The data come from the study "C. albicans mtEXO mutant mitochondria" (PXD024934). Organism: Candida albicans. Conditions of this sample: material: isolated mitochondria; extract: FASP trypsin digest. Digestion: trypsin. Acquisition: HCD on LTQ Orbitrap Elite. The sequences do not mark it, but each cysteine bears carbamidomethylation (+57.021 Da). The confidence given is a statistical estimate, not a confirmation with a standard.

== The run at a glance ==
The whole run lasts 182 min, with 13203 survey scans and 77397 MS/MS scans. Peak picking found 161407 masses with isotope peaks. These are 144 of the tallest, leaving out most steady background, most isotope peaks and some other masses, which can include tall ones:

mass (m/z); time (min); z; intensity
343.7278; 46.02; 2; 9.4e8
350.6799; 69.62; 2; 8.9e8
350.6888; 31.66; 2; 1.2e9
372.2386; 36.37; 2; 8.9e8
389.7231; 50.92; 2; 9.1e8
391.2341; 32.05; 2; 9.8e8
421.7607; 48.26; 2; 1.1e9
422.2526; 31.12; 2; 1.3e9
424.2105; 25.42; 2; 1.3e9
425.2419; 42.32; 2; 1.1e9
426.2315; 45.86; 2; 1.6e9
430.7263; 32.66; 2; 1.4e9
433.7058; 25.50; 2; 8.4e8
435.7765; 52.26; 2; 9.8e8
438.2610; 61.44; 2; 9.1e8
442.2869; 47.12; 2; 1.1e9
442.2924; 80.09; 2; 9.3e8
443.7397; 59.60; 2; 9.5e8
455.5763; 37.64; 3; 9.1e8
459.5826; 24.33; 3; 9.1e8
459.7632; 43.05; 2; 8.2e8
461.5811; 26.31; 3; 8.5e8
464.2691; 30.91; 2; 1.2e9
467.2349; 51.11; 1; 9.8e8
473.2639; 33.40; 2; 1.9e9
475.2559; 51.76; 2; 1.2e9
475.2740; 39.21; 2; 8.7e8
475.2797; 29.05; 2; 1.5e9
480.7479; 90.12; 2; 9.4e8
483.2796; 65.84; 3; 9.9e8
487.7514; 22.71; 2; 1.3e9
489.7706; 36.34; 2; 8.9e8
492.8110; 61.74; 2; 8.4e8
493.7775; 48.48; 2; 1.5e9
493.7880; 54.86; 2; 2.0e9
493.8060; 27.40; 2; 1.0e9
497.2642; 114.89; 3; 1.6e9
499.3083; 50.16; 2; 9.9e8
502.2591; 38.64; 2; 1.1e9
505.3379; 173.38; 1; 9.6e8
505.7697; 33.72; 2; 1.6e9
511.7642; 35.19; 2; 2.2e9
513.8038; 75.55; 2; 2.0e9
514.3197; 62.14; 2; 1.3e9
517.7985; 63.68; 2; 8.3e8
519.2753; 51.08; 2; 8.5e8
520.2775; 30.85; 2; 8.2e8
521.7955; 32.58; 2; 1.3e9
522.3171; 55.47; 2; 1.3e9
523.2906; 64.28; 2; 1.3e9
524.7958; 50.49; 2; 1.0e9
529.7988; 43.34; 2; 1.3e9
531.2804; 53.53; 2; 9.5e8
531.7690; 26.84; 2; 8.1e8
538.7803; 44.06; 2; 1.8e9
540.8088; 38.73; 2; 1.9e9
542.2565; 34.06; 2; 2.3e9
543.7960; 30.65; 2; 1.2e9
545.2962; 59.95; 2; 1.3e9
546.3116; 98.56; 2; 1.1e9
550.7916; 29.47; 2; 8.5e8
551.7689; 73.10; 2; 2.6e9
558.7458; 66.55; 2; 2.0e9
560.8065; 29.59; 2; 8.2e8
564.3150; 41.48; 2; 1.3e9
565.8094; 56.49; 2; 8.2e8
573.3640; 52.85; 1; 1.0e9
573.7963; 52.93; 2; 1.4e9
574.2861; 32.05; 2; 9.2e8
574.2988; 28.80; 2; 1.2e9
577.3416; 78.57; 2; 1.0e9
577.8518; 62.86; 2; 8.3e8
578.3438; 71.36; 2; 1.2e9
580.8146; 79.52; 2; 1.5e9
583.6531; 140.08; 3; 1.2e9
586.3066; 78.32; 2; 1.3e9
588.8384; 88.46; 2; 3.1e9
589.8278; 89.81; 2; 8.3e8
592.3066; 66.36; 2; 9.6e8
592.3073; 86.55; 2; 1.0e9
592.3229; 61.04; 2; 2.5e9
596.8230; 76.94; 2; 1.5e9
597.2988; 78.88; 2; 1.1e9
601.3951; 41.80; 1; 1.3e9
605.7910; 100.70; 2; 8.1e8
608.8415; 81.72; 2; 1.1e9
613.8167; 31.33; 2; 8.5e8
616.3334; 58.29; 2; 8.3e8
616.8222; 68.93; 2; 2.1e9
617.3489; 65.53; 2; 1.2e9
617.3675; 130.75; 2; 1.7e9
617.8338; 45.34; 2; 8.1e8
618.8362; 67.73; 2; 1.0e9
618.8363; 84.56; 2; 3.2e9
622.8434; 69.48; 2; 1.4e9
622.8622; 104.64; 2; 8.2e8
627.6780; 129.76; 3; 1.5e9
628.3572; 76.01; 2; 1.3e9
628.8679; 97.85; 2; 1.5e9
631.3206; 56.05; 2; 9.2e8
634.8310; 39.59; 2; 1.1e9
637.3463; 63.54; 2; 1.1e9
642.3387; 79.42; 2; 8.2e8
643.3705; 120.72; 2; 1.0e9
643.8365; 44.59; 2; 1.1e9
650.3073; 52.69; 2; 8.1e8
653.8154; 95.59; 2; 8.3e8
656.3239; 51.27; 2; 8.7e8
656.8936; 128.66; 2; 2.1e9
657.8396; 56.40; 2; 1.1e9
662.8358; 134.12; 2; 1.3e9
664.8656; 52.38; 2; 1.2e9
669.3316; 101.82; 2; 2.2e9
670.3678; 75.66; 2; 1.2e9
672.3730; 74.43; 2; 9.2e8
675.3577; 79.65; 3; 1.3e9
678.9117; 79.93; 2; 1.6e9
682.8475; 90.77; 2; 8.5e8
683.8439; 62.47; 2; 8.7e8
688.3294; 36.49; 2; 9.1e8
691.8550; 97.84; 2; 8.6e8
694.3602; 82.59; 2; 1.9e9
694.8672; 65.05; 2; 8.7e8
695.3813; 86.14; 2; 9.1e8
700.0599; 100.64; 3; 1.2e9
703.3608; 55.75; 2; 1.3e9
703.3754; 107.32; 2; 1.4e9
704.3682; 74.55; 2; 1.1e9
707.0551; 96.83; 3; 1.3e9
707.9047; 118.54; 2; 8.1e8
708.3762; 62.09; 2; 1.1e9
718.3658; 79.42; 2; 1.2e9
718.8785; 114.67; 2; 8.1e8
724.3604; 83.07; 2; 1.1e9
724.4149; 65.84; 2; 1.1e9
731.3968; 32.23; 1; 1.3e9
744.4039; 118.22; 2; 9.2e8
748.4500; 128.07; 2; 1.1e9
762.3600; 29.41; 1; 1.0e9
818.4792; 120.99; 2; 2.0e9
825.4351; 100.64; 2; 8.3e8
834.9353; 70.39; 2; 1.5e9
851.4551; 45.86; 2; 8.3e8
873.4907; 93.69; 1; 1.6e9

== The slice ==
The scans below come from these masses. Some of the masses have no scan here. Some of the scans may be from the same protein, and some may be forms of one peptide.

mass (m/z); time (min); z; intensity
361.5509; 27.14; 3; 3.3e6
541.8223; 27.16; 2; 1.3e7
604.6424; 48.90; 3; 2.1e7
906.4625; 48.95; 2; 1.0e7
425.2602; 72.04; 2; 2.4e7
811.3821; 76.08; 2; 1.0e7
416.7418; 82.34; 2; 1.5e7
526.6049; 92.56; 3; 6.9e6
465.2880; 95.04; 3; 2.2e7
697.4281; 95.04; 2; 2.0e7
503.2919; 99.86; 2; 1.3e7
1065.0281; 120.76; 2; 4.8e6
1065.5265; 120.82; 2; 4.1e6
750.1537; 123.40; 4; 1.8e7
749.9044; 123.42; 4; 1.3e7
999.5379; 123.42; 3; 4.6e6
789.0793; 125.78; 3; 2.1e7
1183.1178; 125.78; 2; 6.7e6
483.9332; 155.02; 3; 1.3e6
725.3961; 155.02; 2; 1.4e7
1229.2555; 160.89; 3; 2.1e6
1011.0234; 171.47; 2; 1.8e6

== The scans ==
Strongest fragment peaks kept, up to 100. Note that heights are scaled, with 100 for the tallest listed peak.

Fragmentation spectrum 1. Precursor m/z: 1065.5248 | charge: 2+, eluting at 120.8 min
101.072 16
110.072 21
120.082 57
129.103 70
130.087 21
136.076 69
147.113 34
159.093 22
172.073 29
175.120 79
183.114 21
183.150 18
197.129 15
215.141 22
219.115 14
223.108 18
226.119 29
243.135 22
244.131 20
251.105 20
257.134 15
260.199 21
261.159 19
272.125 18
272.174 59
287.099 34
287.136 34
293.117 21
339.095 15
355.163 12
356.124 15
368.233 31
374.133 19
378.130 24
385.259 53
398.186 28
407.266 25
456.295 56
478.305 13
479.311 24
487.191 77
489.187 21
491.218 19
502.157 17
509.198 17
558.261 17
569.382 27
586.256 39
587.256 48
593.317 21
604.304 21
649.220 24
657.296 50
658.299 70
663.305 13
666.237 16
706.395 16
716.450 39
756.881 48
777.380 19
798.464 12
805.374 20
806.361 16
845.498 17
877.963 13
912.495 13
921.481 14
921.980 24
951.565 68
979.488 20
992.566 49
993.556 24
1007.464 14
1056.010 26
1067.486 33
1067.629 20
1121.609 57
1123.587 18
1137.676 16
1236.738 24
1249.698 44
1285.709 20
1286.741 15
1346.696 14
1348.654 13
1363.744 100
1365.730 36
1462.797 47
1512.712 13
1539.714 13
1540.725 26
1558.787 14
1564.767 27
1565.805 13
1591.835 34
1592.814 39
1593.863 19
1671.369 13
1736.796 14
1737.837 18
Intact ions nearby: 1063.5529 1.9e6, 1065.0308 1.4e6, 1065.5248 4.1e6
Sequences that fit:
1. GNDSYEVNKEFEFLAPLR selected as M+2: secure
Explained peaks:
175.120 → y1
385.259 → y3
456.295 → y4
569.382 → y5
716.450 → y6
845.498 → y7
992.566 → y8
1121.609 → y9
1249.698 → y10
1363.744 → y11
1462.797 → y12
1591.835 → y13
877.963 → y14 2+
921.481 → y15 2+
172.073 → b2
287.099 → b3
374.133 → b4
666.237 → b6
368.233 → y3-NH3
356.124 → b4-H2O
649.220 → b6-NH3
1056.010 → precursor-NH3 2+
120.082 → imm F
136.076 → imm Y
921.980 → y15 2+ 13C

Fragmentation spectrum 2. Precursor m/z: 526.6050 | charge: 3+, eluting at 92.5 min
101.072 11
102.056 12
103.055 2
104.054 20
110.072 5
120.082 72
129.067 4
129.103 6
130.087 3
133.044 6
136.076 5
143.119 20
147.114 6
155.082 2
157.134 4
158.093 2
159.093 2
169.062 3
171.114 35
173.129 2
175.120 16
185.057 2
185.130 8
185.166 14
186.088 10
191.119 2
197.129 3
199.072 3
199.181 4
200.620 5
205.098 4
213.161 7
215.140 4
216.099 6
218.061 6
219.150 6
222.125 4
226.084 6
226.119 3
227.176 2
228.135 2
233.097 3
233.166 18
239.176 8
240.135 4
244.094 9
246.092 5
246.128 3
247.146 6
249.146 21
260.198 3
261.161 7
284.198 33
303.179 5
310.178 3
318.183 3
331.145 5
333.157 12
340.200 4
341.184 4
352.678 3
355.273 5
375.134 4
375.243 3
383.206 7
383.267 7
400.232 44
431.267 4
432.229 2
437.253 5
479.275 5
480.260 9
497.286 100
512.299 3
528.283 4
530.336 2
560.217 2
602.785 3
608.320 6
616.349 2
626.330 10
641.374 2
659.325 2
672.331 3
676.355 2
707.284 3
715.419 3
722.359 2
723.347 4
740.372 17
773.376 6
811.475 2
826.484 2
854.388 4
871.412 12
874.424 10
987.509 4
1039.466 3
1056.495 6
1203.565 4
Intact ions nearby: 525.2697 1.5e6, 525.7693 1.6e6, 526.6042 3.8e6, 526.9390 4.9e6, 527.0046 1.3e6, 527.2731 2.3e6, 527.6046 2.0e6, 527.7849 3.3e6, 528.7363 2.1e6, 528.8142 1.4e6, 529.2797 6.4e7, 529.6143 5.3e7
Sequences that fit:
1. FLLGCLTTCHSLR: secure
Explained peaks:
175.120 → y1
512.299 → y4
672.331 → y5
773.376 → y6
874.424 → y7
987.509 → y8
602.785 → y10 2+
659.325 → y11 2+
261.161 → b2
431.267 → b4
1203.565 → b10
158.093 → y1-NH3
233.166 → a2
110.072 → imm H
120.082 → imm F
133.044 → imm C(cam)

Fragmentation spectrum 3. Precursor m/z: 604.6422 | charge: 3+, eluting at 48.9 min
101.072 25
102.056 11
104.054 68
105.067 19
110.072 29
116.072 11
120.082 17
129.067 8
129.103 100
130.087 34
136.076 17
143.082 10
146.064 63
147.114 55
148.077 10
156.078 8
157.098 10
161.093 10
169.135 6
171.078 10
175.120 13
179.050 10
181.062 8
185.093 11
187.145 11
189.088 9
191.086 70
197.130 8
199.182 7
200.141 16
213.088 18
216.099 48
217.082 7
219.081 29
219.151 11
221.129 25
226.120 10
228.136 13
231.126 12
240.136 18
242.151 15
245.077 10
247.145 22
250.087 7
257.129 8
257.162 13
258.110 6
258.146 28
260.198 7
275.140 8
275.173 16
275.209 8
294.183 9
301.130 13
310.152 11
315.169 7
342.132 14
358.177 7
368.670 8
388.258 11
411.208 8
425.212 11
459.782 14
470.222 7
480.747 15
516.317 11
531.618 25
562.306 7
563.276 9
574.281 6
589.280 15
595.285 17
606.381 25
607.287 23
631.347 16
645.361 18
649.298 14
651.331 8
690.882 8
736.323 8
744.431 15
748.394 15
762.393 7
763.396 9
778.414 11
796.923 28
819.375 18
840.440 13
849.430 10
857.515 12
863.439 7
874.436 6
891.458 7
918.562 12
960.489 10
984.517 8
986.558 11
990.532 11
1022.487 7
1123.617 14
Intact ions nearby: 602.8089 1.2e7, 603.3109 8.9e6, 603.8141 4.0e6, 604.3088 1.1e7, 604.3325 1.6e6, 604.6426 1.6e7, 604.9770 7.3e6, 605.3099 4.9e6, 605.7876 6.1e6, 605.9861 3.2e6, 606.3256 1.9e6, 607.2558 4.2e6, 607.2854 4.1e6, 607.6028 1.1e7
Sequences that fit:
1. MSPDEKHELVEQLQK selected as M+1: secure
Explained peaks:
147.114 → y1
275.173 → y2
388.258 → y3
516.317 → y4
645.361 → y5
744.431 → y6
857.515 → y7
986.558 → y8
1123.617 → y9
690.882 → y11 2+
748.394 → y12 2+
796.923 → y13 2+
531.618 → y13 3+
840.440 → y14 2+
219.081 → b2
129.103 → y1-H2O
130.087 → y1-NH3
257.162 → y2-H2O
258.146 → y2-NH3
191.086 → a2
342.132 → internal-PDE
607.287 → internal-PDEKH
101.072 → imm Q
102.056 → imm E
104.054 → imm M
110.072 → imm H

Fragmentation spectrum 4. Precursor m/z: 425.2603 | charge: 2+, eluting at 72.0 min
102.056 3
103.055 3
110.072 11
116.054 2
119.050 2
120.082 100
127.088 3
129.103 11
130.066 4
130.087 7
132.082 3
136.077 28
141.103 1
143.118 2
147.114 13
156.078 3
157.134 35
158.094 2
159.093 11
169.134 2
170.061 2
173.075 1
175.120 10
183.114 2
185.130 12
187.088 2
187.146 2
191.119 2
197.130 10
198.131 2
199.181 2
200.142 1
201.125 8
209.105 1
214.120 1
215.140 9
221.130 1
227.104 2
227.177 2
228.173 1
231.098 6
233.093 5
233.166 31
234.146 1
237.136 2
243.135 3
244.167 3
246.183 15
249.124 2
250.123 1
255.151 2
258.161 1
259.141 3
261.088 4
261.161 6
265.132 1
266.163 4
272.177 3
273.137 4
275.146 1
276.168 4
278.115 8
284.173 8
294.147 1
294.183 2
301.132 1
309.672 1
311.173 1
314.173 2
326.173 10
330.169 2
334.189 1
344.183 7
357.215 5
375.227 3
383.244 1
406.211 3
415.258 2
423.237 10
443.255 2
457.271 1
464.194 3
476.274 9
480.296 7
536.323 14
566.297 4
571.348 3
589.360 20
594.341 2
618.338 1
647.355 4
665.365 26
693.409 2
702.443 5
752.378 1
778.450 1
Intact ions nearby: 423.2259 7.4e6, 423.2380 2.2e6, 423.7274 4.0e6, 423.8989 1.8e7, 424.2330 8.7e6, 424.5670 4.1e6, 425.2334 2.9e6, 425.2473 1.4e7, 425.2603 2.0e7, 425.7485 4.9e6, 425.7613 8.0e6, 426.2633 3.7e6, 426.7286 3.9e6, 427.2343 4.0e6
Sequences that fit:
1. FLLTEVK: secure
Explained peaks:
147.114 → y1
246.183 → y2
375.227 → y3
476.274 → y4
589.360 → y5
702.443 → y6
261.161 → b2
129.103 → y1-H2O
130.087 → y1-NH3
228.173 → y2-H2O
357.215 → y3-H2O
571.348 → y5-H2O
233.166 → a2
326.173 → internal-LTE-H2O
330.169 → internal-TEV
344.183 → internal-LTE
443.255 → internal-LTEV
457.271 → internal-LLTE
102.056 → imm E
120.082 → imm F
Probably co-isolated: YNWIVNPVHK, 3+, precursor 423.90. Ions: b2 278.115, y2 284.173, y3 383.244, b3 464.194, y4 480.296, y5 594.341, y6 693.409

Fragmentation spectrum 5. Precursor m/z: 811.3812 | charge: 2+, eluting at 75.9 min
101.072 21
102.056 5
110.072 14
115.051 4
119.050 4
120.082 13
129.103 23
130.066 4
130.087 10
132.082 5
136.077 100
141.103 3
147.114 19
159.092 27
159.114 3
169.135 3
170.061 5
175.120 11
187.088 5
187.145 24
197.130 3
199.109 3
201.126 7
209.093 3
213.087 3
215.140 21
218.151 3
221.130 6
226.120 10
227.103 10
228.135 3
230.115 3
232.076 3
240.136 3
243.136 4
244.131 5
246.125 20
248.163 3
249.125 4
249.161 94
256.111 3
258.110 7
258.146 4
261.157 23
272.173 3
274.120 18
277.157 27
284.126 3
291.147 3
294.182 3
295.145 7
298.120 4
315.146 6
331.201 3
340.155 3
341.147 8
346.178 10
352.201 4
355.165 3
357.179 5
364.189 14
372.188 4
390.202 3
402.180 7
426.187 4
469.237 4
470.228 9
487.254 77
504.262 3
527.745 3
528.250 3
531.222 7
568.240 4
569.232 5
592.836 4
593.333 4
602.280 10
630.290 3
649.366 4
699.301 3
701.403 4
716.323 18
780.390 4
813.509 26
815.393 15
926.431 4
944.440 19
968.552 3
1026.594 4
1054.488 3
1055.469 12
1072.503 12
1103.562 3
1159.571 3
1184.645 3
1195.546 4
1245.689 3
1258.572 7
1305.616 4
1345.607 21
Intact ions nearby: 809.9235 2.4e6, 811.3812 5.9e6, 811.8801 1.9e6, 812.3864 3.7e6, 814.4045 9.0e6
Sequences that fit:
1. YISWQEVNDPENK: secure
Explained peaks:
147.114 → y1
261.157 → y2
390.202 → y3
487.254 → y4
602.280 → y5
716.323 → y6
815.393 → y7
944.440 → y8
1072.503 → y9
1258.572 → y10
1345.607 → y11
277.157 → b2
364.189 → b3
129.103 → y1-H2O
130.087 → y1-NH3
244.131 → y2-NH3
372.188 → y3-H2O
469.237 → y4-H2O
470.228 → y4-NH3
699.301 → y6-NH3
926.431 → y8-H2O
1054.488 → y9-H2O
1055.469 → y9-NH3
527.745 → y9-H2O 2+
346.178 → b3-H2O
249.161 → a2
199.109 → internal-PE-CO
201.126 → internal-IS
209.093 → internal-PE-H2O
213.087 → internal-DP
227.103 → internal-PE
230.115 → internal-QE-CO
246.125 → internal-SW-CO
256.111 → internal-SW-H2O
258.110 → internal-QE
274.120 → internal-SW
315.146 → internal-WQ
341.147 → internal-PEN
357.179 → internal-QEV
402.180 → internal-SWQ
531.222 → internal-SWQE
101.072 → imm Q
102.056 → imm E
136.077 → imm Y
159.092 → imm W
528.250 → y9-H2O 2+ 13C

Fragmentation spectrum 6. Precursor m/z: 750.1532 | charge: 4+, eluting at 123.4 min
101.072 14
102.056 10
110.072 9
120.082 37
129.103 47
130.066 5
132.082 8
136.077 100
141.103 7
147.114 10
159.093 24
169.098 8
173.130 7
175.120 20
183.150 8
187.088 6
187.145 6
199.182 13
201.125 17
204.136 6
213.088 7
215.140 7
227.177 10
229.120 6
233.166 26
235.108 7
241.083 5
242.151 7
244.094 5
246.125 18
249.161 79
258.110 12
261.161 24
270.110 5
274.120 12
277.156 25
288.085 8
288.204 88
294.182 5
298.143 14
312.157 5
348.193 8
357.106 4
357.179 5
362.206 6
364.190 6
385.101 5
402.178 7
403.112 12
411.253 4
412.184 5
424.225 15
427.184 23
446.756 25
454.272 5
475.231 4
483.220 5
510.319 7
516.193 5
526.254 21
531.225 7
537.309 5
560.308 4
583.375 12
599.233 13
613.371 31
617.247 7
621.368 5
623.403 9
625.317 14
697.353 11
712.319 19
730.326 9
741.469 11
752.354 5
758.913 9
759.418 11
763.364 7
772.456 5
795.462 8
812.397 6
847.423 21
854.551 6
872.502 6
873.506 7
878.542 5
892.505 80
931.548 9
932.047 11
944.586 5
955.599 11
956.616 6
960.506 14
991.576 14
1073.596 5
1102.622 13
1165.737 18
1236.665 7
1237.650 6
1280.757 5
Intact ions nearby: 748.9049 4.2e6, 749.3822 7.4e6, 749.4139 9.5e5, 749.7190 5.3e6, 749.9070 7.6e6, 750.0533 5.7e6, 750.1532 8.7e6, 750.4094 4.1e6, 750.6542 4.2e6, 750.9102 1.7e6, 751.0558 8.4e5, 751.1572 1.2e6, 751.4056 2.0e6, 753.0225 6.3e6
Sequences that fit:
1. YISWQEVNDPENKLDPITIKPIDIR selected as M+1: probable
Explained peaks:
175.120 → y1
288.204 → y2
613.371 → y5
741.469 → y6
854.551 → y7
955.599 → y8
1165.737 → y10
583.375 → y10 2+
1280.757 → y11
931.548 → y16 2+
621.368 → y16 3+
277.156 → b2
364.190 → b3
249.161 → a2
357.179 → internal-QEV
402.178 → internal-SWQ
454.272 → internal-KLDP
531.225 → internal-SWQE
697.353 → internal-PENKLD
101.072 → imm Q
102.056 → imm E
136.077 → imm Y
159.093 → imm W
932.047 → y16 2+ 13C

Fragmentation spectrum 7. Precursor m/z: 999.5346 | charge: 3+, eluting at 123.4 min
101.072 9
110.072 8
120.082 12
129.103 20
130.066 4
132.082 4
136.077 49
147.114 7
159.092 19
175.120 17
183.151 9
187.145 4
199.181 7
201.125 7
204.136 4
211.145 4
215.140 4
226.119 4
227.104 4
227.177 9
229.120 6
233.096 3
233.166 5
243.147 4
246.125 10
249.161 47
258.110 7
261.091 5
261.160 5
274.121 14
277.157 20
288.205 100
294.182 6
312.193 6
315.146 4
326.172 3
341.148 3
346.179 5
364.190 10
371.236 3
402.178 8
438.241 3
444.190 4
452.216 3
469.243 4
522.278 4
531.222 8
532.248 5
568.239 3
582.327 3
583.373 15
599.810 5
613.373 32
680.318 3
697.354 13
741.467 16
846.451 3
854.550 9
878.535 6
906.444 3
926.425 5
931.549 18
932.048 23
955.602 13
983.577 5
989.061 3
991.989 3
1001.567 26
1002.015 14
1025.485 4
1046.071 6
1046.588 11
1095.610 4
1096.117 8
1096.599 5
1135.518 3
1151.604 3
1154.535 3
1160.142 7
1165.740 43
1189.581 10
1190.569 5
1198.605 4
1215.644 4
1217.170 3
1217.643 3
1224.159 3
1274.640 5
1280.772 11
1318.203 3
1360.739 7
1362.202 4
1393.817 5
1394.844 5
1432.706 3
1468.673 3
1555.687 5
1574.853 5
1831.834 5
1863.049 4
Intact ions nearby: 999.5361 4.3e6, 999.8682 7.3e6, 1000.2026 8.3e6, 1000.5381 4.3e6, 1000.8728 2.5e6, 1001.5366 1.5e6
Sequences that fit:
1. YISWQEVNDPENKLDPITIKPIDIR: secure
Explained peaks:
175.120 → y1
288.205 → y2
613.373 → y5
741.467 → y6
371.236 → y6 2+
854.550 → y7
955.602 → y8
1165.740 → y10
583.373 → y10 2+
1280.772 → y11
931.549 → y16 2+
989.061 → y17 2+
1046.071 → y18 2+
1095.610 → y19 2+
1160.142 → y20 2+
1224.159 → y21 2+
1360.739 → y23 2+
277.157 → b2
364.190 → b3
906.444 → b7
1135.518 → b9
1215.644 → y21-NH3 2+
346.179 → b3-H2O
249.161 → a2
183.151 → internal-PI-CO
187.145 → internal-IT-CO
201.125 → internal-IS
211.145 → internal-PI
215.140 → internal-IT
227.104 → internal-PE
229.120 → internal-EV
243.147 → internal-NK
246.125 → internal-SW-CO
258.110 → internal-QE
274.121 → internal-SW
294.182 → internal-PIT-H2O
312.193 → internal-PIT
315.146 → internal-WQ
326.172 → internal-LDP
341.148 → internal-PEN
402.178 → internal-SWQ
444.190 → internal-WQE
469.243 → internal-PENK
531.222 → internal-SWQE
582.327 → internal-PENKL
697.354 → internal-PENKLD
101.072 → imm Q
136.077 → imm Y
159.092 → imm W
932.048 → y16 2+ 13C
1096.117 → y19 2+ 13C

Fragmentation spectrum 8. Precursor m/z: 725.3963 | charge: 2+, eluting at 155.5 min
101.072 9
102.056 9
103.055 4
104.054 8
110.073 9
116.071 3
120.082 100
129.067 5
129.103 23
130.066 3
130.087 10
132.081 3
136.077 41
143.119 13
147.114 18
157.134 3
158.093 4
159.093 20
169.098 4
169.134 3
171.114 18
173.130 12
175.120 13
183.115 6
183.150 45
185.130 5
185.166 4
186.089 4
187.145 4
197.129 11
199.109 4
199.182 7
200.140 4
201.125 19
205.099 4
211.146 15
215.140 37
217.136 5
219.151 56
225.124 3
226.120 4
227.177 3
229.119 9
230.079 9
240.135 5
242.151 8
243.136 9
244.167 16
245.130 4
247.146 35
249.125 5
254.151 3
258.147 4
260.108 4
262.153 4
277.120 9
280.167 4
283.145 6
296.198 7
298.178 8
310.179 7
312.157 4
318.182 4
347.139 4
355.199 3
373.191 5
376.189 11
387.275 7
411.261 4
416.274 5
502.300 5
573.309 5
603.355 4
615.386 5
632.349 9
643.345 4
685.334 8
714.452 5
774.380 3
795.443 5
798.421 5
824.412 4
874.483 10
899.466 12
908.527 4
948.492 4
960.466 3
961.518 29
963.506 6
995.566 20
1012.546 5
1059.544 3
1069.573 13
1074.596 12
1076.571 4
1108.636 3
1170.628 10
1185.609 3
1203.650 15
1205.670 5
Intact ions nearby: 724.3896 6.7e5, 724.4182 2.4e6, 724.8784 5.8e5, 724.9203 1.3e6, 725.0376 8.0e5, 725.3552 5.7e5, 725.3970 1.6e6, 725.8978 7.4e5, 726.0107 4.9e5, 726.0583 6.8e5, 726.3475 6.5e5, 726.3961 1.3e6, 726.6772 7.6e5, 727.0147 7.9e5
Sequences that fit:
1. VFEISCVLDVIR: secure
Explained peaks:
175.120 → y1
387.275 → y3
502.300 → y4
615.386 → y5
714.452 → y6
874.483 → y7
961.518 → y8
1074.596 → y9
1203.650 → y10
247.146 → b2
376.189 → b3
948.492 → b8
158.093 → y1-NH3
219.151 → a2
347.139 → internal-SCV
373.191 → internal-CVL
102.056 → imm E
120.082 → imm F

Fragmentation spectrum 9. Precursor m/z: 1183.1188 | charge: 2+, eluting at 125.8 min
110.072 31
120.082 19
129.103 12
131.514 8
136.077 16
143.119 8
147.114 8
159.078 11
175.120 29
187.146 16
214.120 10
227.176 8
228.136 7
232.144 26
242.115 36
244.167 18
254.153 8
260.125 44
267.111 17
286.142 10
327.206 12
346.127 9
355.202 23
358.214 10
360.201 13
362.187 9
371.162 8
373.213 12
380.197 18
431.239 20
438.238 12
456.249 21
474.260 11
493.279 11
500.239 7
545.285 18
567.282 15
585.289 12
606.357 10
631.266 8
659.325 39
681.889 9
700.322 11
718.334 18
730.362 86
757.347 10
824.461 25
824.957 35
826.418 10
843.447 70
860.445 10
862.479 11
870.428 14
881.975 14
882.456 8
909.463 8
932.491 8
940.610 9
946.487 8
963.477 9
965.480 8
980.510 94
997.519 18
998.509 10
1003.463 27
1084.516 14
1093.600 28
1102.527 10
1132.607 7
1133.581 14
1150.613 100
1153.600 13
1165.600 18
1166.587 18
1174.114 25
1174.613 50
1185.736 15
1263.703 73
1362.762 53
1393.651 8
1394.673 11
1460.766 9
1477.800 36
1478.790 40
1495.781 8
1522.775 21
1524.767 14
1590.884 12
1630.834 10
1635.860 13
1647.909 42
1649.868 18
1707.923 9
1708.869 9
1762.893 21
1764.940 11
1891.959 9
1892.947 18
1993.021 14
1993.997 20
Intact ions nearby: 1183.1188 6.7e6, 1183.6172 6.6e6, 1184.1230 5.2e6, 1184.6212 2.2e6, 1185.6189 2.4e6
Sequences that fit:
1. TGTLTEDGLDVLGLHLANNAQGR: secure
Explained peaks:
175.120 → y1
232.144 → y2
360.201 → y3
431.239 → y4
545.285 → y5
659.325 → y6
730.362 → y7
843.447 → y8
980.510 → y9
1093.600 → y10
1150.613 → y11
1263.703 → y12
1362.762 → y13
681.889 → y13 2+
1477.800 → y14
1590.884 → y15
1647.909 → y16
824.461 → y16 2+
881.975 → y17 2+
1891.959 → y18
946.487 → y18 2+
1993.021 → y19
1132.607 → y22 2+
159.078 → b2
260.125 → b3
373.213 → b4
474.260 → b5
718.334 → b7
1003.463 → b10
1102.527 → b11
1522.775 → b15
1635.860 → b16
826.418 → y8-NH3
963.477 → y9-NH3
1133.581 → y11-NH3
1460.766 → y14-NH3
242.115 → b3-H2O
355.202 → b4-H2O
456.249 → b5-H2O
585.289 → b6-H2O
700.322 → b7-H2O
757.347 → b8-H2O
870.428 → b9-H2O
1084.516 → b11-H2O
1174.114 → precursor-H2O 2+
1174.613 → precursor-NH3 2+
286.142 → internal-DGL
346.127 → internal-TED
110.072 → imm H
824.957 → y16 2+ 13C
1892.947 → y18 13C

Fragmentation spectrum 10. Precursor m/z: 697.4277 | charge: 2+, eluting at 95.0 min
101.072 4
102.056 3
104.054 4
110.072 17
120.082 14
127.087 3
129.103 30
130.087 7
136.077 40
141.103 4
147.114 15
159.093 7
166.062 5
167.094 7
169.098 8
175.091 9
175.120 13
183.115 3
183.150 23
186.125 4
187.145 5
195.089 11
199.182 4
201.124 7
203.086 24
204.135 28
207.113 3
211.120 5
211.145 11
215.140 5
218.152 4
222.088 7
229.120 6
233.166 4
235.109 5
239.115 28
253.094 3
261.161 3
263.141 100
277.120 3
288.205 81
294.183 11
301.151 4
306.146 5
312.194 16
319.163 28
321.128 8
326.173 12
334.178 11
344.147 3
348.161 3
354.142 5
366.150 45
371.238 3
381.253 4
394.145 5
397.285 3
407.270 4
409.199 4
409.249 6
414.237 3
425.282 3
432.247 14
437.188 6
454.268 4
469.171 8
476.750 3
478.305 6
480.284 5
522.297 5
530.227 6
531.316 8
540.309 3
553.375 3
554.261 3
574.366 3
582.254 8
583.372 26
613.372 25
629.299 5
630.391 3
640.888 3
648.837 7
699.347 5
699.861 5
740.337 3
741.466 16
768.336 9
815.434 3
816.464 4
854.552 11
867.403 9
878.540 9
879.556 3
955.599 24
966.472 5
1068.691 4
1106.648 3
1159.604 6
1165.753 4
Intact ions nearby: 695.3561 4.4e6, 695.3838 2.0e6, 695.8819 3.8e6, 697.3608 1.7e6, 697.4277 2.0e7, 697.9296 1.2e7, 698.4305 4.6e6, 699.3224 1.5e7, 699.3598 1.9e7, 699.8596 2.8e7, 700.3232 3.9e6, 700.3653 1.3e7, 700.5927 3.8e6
Compared with scan 7, the neutral mass is about 1602.74 Da lighter. The peaks in common include that scan's y1, y2, y5, y6, y6 2+, y7, y8 and y10 2+.
Sequences that fit:
1. LDPITIKPIDIR: secure
Explained peaks:
175.120 → y1
288.205 → y2
613.372 → y5
741.466 → y6
371.238 → y6 2+
854.552 → y7
955.599 → y8
478.305 → y8 2+
1068.691 → y9
583.372 → y10 2+
640.888 → y11 2+
229.120 → b2
326.173 → b3
540.309 → b5
878.540 → b8
1106.648 → b10
574.366 → y10-H2O 2+
522.297 → b5-H2O
201.124 → a2
294.183 → internal-PIT-H2O
312.194 → internal-PIT
425.282 → internal-PITI
454.268 → internal-KPID
553.375 → internal-PITIK

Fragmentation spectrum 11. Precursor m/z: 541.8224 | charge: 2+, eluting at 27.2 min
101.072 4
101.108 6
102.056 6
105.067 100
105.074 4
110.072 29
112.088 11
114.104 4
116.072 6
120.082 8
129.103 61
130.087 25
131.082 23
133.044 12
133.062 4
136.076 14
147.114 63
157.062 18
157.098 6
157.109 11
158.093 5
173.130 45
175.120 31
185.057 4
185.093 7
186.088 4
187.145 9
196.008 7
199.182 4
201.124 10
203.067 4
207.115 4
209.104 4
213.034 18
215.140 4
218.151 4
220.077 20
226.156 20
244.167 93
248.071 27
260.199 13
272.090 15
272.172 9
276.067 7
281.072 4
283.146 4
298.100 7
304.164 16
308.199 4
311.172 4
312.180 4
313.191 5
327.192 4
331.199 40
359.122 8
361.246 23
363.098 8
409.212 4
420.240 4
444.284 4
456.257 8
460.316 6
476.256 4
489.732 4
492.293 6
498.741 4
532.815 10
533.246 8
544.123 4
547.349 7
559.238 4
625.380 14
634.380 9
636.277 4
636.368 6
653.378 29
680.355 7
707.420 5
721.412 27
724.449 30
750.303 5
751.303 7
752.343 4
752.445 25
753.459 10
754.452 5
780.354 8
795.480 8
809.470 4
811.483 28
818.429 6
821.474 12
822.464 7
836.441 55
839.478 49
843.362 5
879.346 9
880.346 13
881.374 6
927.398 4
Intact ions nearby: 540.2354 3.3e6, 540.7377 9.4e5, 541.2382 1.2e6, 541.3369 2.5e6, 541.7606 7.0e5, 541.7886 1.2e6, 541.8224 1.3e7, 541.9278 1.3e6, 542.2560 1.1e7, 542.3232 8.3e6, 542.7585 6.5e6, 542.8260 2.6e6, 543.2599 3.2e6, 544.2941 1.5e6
Sequences that fit:
1. RPTANLVSPK: probable
Explained peaks:
147.114 → y1
244.167 → y2
331.199 → y3
653.378 → b6
327.192 → b6 2+
752.445 → b7
839.478 → b8
420.240 → b8 2+
129.103 → y1-H2O
130.087 → y1-NH3
226.156 → y2-H2O
313.191 → y3-H2O
821.474 → b8-H2O
625.380 → a6
724.449 → a7
811.483 → a8
532.815 → precursor-H2O 2+
101.108 → imm K
112.088 → imm R-NH3
Probably co-isolated: SCDSSSVTLK, 2+, precursor 542.26. Ions: b2 248.071, y2 260.199, y3 361.246, b3 363.098, y4 460.316, y5 547.349, y6 634.380, y7 721.412, y8 836.441

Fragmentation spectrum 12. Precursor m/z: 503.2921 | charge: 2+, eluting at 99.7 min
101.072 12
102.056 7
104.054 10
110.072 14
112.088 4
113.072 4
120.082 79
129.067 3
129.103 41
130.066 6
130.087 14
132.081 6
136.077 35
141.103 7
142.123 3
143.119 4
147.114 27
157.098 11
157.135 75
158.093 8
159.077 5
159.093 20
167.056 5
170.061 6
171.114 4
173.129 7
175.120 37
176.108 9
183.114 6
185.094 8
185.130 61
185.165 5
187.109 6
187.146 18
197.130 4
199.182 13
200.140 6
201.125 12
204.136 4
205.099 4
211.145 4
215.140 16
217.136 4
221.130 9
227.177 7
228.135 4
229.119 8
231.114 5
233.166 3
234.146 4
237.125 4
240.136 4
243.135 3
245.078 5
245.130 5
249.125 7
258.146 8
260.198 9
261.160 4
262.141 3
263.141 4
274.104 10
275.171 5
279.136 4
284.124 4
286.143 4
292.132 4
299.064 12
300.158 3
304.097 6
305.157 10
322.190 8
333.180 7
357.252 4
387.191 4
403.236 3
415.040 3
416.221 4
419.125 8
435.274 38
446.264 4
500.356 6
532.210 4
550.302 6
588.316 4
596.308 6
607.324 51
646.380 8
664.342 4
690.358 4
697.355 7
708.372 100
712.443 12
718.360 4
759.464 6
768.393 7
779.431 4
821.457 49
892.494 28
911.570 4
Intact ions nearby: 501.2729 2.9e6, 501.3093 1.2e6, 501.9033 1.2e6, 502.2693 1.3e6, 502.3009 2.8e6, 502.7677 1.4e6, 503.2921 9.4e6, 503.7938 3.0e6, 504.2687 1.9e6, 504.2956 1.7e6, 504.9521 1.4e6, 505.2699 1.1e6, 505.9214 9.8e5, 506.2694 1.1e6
Sequences that fit:
1. LAITGDIFR: secure
Explained peaks:
175.120 → y1
322.190 → y2
435.274 → y3
550.302 → y4
607.324 → y5
708.372 → y6
821.457 → y7
892.494 → y8
185.130 → b2
158.093 → y1-NH3
690.358 → y6-H2O
157.135 → a2
159.077 → internal-TG
187.146 → internal-IT-CO
197.130 → internal-IT-H2O
201.125 → internal-DI-CO
215.140 → internal-IT
229.119 → internal-DI
233.166 → internal-IF-CO
261.160 → internal-IF
274.104 → internal-TGD
286.143 → internal-GDI
387.191 → internal-ITGD
112.088 → imm R-NH3
120.082 → imm F

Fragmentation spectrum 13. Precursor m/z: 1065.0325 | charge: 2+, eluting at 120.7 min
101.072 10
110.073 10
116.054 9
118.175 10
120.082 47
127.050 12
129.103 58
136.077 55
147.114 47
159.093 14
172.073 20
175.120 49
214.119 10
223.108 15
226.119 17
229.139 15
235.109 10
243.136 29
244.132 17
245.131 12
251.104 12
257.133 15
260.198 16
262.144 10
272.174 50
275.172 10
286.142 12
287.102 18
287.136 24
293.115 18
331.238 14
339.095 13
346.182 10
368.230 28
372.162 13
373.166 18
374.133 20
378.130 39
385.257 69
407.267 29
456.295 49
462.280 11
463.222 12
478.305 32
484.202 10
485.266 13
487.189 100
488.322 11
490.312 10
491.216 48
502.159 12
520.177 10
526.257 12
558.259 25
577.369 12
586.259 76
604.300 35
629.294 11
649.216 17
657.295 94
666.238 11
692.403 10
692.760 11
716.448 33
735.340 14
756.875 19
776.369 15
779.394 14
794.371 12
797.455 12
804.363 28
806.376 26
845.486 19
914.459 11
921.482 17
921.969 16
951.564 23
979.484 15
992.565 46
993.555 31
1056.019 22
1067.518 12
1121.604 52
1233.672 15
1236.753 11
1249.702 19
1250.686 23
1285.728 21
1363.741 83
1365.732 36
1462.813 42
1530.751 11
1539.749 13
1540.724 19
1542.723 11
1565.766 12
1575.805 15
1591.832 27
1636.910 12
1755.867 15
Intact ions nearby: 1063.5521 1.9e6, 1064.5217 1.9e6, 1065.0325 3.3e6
Sequences that fit:
1. GNDSYEVNKEFEFLAPLR selected as M+1: secure
Explained peaks:
175.120 → y1
385.257 → y3
456.295 → y4
716.448 → y6
845.486 → y7
992.565 → y8
1121.604 → y9
1249.702 → y10
1363.741 → y11
1462.813 → y12
921.482 → y15 2+
172.073 → b2
287.102 → b3
374.133 → b4
666.238 → b6
368.230 → y3-NH3
520.177 → b5-NH3
649.216 → b6-NH3
1056.019 → precursor-NH3 2+
120.082 → imm F
136.077 → imm Y

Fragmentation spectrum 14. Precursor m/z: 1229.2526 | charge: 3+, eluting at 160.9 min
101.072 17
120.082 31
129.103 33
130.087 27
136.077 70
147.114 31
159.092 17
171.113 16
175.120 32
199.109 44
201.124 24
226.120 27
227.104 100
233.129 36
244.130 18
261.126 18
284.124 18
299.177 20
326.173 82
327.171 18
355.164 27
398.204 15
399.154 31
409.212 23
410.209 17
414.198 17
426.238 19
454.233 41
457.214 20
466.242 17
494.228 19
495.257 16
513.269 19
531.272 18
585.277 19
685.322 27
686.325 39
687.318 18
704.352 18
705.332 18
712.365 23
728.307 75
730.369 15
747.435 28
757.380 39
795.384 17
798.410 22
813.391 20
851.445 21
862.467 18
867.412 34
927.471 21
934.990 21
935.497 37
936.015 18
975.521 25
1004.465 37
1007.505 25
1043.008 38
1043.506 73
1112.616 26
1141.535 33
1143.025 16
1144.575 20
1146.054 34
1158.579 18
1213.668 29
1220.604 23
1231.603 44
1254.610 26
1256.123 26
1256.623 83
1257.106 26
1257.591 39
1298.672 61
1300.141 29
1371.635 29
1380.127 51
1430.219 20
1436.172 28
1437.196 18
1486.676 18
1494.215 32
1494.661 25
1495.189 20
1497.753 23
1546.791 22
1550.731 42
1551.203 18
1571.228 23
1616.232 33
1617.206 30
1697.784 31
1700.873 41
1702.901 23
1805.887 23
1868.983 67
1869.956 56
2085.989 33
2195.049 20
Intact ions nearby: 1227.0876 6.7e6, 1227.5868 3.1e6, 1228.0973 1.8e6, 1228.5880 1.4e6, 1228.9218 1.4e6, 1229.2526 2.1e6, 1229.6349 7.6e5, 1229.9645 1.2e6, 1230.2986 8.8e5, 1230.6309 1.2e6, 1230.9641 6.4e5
Sequences that fit:
1. GAPEVMLDICSPESLPTN[+0.9840]FEELLHHYTHSGFR selected as M+1: probable
Explained peaks:
175.120 → y1
466.242 → y4
704.352 → y6
867.412 → y7
1004.465 → y8
1141.535 → y9
1254.610 → y10
2085.989 → y17
1043.506 → y17 2+
1256.623 → y21 2+
1300.141 → y22 2+
1380.127 → y23 2+
1494.215 → y25 2+
1550.731 → y26 2+
1616.232 → y27 2+
226.120 → b3
355.164 → b4
454.233 → b5
585.277 → b6
813.391 → b8
1486.676 → b14
686.325 → y6-H2O
687.318 → y6-NH3
494.228 → y8-NH3 2+
1371.635 → y23-NH3 2+
795.384 → b8-H2O
101.072 → a2
327.171 → a4
426.238 → a5
326.173 → internal-PEV
457.214 → internal-PEVM
685.322 → internal-PEVMLD
120.082 → imm F
136.077 → imm Y

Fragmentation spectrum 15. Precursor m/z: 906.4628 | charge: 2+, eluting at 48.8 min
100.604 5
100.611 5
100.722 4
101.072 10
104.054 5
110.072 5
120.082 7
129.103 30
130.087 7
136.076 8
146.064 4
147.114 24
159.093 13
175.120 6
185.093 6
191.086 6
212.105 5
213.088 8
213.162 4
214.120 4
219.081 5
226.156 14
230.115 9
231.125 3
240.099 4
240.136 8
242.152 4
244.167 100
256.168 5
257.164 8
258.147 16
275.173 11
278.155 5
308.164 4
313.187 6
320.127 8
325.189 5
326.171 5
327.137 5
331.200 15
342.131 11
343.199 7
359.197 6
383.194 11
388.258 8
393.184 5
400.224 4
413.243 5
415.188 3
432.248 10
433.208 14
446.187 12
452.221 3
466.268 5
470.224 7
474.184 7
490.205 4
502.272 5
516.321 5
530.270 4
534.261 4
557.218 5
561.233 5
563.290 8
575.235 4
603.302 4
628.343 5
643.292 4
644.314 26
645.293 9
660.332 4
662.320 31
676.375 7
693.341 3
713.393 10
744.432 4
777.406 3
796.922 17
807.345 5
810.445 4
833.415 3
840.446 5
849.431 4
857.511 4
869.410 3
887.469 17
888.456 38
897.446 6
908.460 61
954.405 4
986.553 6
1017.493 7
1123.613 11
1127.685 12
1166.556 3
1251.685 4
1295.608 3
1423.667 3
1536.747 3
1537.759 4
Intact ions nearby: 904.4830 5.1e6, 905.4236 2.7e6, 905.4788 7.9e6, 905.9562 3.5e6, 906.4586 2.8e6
Sequences that fit:
1. MSPDEKHELVEQLQK selected as M+1: secure
Explained peaks:
147.114 → y1
275.173 → y2
388.258 → y3
516.321 → y4
744.432 → y6
857.511 → y7
986.553 → y8
1123.613 → y9
796.922 → y13 2+
840.446 → y14 2+
219.081 → b2
954.405 → b8
1166.556 → b10
1295.608 → b11
1423.667 → b12
1536.747 → b13
129.103 → y1-H2O
130.087 → y1-NH3
257.164 → y2-H2O
258.147 → y2-NH3
628.343 → y5-NH3
807.345 → b7-H2O
191.086 → a2
897.446 → precursor-NH3 2+
101.072 → imm Q
104.054 → imm M
110.072 → imm H
1537.759 → b13 13C

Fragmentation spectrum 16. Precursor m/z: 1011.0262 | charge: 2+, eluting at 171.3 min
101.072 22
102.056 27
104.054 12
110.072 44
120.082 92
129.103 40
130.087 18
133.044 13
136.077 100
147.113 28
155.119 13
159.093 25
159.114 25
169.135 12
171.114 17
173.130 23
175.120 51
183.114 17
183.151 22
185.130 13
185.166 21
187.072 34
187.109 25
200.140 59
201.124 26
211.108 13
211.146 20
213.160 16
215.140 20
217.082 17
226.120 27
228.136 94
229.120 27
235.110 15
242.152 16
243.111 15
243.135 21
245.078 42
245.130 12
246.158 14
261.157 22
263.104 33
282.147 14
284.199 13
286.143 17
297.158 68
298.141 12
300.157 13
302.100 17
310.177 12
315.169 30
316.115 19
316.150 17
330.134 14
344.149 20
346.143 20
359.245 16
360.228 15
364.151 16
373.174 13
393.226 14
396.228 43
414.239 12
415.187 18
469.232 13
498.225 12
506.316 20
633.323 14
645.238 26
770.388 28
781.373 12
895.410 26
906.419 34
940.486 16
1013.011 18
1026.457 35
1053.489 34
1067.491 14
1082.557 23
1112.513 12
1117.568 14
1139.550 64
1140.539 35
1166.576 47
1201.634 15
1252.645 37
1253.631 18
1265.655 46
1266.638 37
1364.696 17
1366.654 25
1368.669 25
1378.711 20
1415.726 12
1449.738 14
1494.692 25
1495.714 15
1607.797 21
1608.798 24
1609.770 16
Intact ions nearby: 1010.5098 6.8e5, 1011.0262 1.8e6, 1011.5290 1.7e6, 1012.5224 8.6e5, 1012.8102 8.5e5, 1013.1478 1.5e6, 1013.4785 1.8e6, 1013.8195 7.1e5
Sequences that fit:
1. NISVIQNILMNCDIFAR: secure
Explained peaks:
175.120 → y1
246.158 → y2
393.226 → y3
506.316 → y4
781.373 → y6
895.410 → y7
1026.457 → y8
1139.550 → y9
1252.645 → y10
1366.654 → y11
1607.797 → y13
228.136 → b2
315.169 → b3
414.239 → b4
211.108 → b2-NH3
297.158 → b3-H2O
298.141 → b3-NH3
396.228 → b4-H2O
200.140 → a2
101.072 → imm Q
104.054 → imm M
120.082 → imm F
133.044 → imm C(cam)
1608.798 → y13 13C

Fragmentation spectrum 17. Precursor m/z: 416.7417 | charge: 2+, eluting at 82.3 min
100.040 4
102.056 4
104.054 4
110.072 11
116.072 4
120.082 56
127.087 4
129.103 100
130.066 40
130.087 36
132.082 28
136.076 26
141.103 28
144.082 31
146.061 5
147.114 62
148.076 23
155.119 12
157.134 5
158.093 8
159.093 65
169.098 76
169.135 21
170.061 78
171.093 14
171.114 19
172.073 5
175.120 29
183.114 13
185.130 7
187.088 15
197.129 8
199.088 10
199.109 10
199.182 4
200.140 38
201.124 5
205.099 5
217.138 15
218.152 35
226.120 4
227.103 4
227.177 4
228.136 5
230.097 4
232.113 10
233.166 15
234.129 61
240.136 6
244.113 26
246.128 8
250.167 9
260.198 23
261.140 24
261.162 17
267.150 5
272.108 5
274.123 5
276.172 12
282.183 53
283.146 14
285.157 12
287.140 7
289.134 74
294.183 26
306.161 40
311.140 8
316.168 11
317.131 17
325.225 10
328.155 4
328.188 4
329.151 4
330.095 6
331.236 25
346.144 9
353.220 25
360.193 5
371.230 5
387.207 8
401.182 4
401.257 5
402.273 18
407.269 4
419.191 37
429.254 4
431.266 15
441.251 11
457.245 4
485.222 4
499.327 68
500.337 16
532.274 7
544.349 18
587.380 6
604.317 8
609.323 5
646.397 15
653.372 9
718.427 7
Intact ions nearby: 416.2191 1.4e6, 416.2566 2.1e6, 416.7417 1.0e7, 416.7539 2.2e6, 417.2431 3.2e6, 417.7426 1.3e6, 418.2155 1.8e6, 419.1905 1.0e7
Sequences that fit:
1. WFPALAK: secure
Explained peaks:
147.114 → y1
218.152 → y2
331.236 → y3
402.273 → y4
499.327 → y5
250.167 → y5 2+
646.397 → y6
129.103 → y1-H2O
130.087 → y1-NH3
200.140 → y2-H2O
201.124 → y2-NH3
306.161 → a2
282.183 → internal-PAL
316.168 → internal-FPA
353.220 → internal-PALA
429.254 → internal-FPAL
120.082 → imm F
159.093 → imm W

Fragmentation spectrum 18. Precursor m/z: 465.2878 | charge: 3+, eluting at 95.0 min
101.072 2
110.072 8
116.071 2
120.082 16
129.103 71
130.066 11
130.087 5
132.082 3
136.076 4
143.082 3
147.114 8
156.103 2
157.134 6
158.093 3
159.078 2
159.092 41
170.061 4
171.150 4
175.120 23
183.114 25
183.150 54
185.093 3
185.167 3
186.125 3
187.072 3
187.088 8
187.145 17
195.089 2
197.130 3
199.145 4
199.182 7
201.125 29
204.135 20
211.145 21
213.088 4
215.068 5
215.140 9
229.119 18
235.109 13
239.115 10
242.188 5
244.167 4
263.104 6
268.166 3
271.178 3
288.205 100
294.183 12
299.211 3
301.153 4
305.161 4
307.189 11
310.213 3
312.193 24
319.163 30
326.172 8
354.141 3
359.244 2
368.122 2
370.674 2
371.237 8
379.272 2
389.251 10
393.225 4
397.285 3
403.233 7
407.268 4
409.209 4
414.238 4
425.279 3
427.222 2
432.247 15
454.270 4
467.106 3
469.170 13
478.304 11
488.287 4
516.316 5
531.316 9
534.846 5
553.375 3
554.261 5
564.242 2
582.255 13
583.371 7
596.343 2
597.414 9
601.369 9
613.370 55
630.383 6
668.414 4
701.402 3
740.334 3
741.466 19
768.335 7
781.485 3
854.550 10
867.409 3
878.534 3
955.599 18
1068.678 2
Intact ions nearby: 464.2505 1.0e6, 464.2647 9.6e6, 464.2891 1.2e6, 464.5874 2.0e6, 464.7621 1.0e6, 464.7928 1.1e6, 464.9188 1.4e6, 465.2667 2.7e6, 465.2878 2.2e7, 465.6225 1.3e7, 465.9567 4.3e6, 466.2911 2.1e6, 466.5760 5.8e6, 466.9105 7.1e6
The same neutral mass as scan 10, at another charge and at about the same time. The peaks in common include scan 10's y5, y6, y6 2+, y7, y8, y8 2+, y9 and y10 2+.
Sequences that fit:
1. LDPITIKPIDIR: secure
Explained peaks:
175.120 → y1
288.205 → y2
403.233 → y3
516.316 → y4
613.370 → y5
307.189 → y5 2+
741.466 → y6
371.237 → y6 2+
854.550 → y7
955.599 → y8
478.304 → y8 2+
1068.678 → y9
534.846 → y9 2+
583.371 → y10 2+
389.251 → y10 3+
229.119 → b2
326.172 → b3
781.485 → b7
878.534 → b8
158.093 → y1-NH3
271.178 → y2-NH3
596.343 → y5-NH3
601.369 → b11-H2O 2+
201.125 → a2
294.183 → internal-PIT-H2O
312.193 → internal-PIT
425.279 → internal-PITI
427.222 → internal-DPIT
454.270 → internal-KPID
553.375 → internal-PITIK

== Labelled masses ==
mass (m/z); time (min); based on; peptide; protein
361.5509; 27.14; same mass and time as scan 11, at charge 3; RPTANLVSPK; Cation-transporting ATPase (A0A1D8PGL4)
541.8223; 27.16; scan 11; RPTANLVSPK; Cation-transporting ATPase (A0A1D8PGL4)
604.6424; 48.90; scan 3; MSPDEKHELVEQLQK selected as M+1; Cation-transporting ATPase (A0A1D8PGL4)
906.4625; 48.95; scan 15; MSPDEKHELVEQLQK selected as M+1; Cation-transporting ATPase (A0A1D8PGL4)
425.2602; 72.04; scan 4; FLLTEVK; Cation-transporting ATPase (A0A1D8PGL4)
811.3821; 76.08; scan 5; YISWQEVNDPENK; Cation-transporting ATPase (A0A1D8PGL4)
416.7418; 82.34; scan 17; WFPALAK; Cation-transporting ATPase (A0A1D8PGL4)
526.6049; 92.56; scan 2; FLLGCLTTCHSLR; Cation-transporting ATPase (A0A1D8PGL4)
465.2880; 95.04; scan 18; LDPITIKPIDIR; Cation-transporting ATPase (A0A1D8PGL4)
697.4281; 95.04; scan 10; LDPITIKPIDIR; Cation-transporting ATPase (A0A1D8PGL4)
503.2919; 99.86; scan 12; LAITGDIFR; Cation-transporting ATPase (A0A1D8PGL4)
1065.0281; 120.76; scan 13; GNDSYEVNKEFEFLAPLR selected as M+1; Cation-transporting ATPase (A0A1D8PGL4)
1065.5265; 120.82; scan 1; GNDSYEVNKEFEFLAPLR selected as M+2; Cation-transporting ATPase (A0A1D8PGL4)
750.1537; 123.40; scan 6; YISWQEVNDPENKLDPITIKPIDIR selected as M+1; Cation-transporting ATPase (A0A1D8PGL4)
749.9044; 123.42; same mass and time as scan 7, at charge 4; YISWQEVNDPENKLDPITIKPIDIR; Cation-transporting ATPase (A0A1D8PGL4)
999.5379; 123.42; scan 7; YISWQEVNDPENKLDPITIKPIDIR; Cation-transporting ATPase (A0A1D8PGL4)
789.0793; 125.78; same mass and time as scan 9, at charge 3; TGTLTEDGLDVLGLHLANNAQGR; Cation-transporting ATPase (A0A1D8PGL4)
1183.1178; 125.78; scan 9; TGTLTEDGLDVLGLHLANNAQGR; Cation-transporting ATPase (A0A1D8PGL4)
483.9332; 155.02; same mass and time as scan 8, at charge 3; VFEISCVLDVIR; Cation-transporting ATPase (A0A1D8PGL4)
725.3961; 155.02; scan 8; VFEISCVLDVIR; Cation-transporting ATPase (A0A1D8PGL4)
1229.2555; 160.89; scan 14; GAPEVMLDICSPESLPTN[+0.9840]FEELLHHYTHSGFR selected as M+1; Cation-transporting ATPase (A0A1D8PGL4)
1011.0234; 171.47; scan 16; NISVIQNILMNCDIFAR; Cation-transporting ATPase (A0A1D8PGL4)

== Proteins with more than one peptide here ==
- Scans 1, 2, 3, 4, 5, 6, 7, 8, 9, 10, 11, 12, 13, 14, 15, 16, 17 and 18: 14 peptides of Cation-transporting ATPase (CAALFM_C202490CA, A0A1D8PGL4). These scans cover residues 705-727, 757-769, 806-823, 841-872, 966-990, 997-1044, 1086-1097, 1167-1176 and 1313-1319 of its 1350 residues.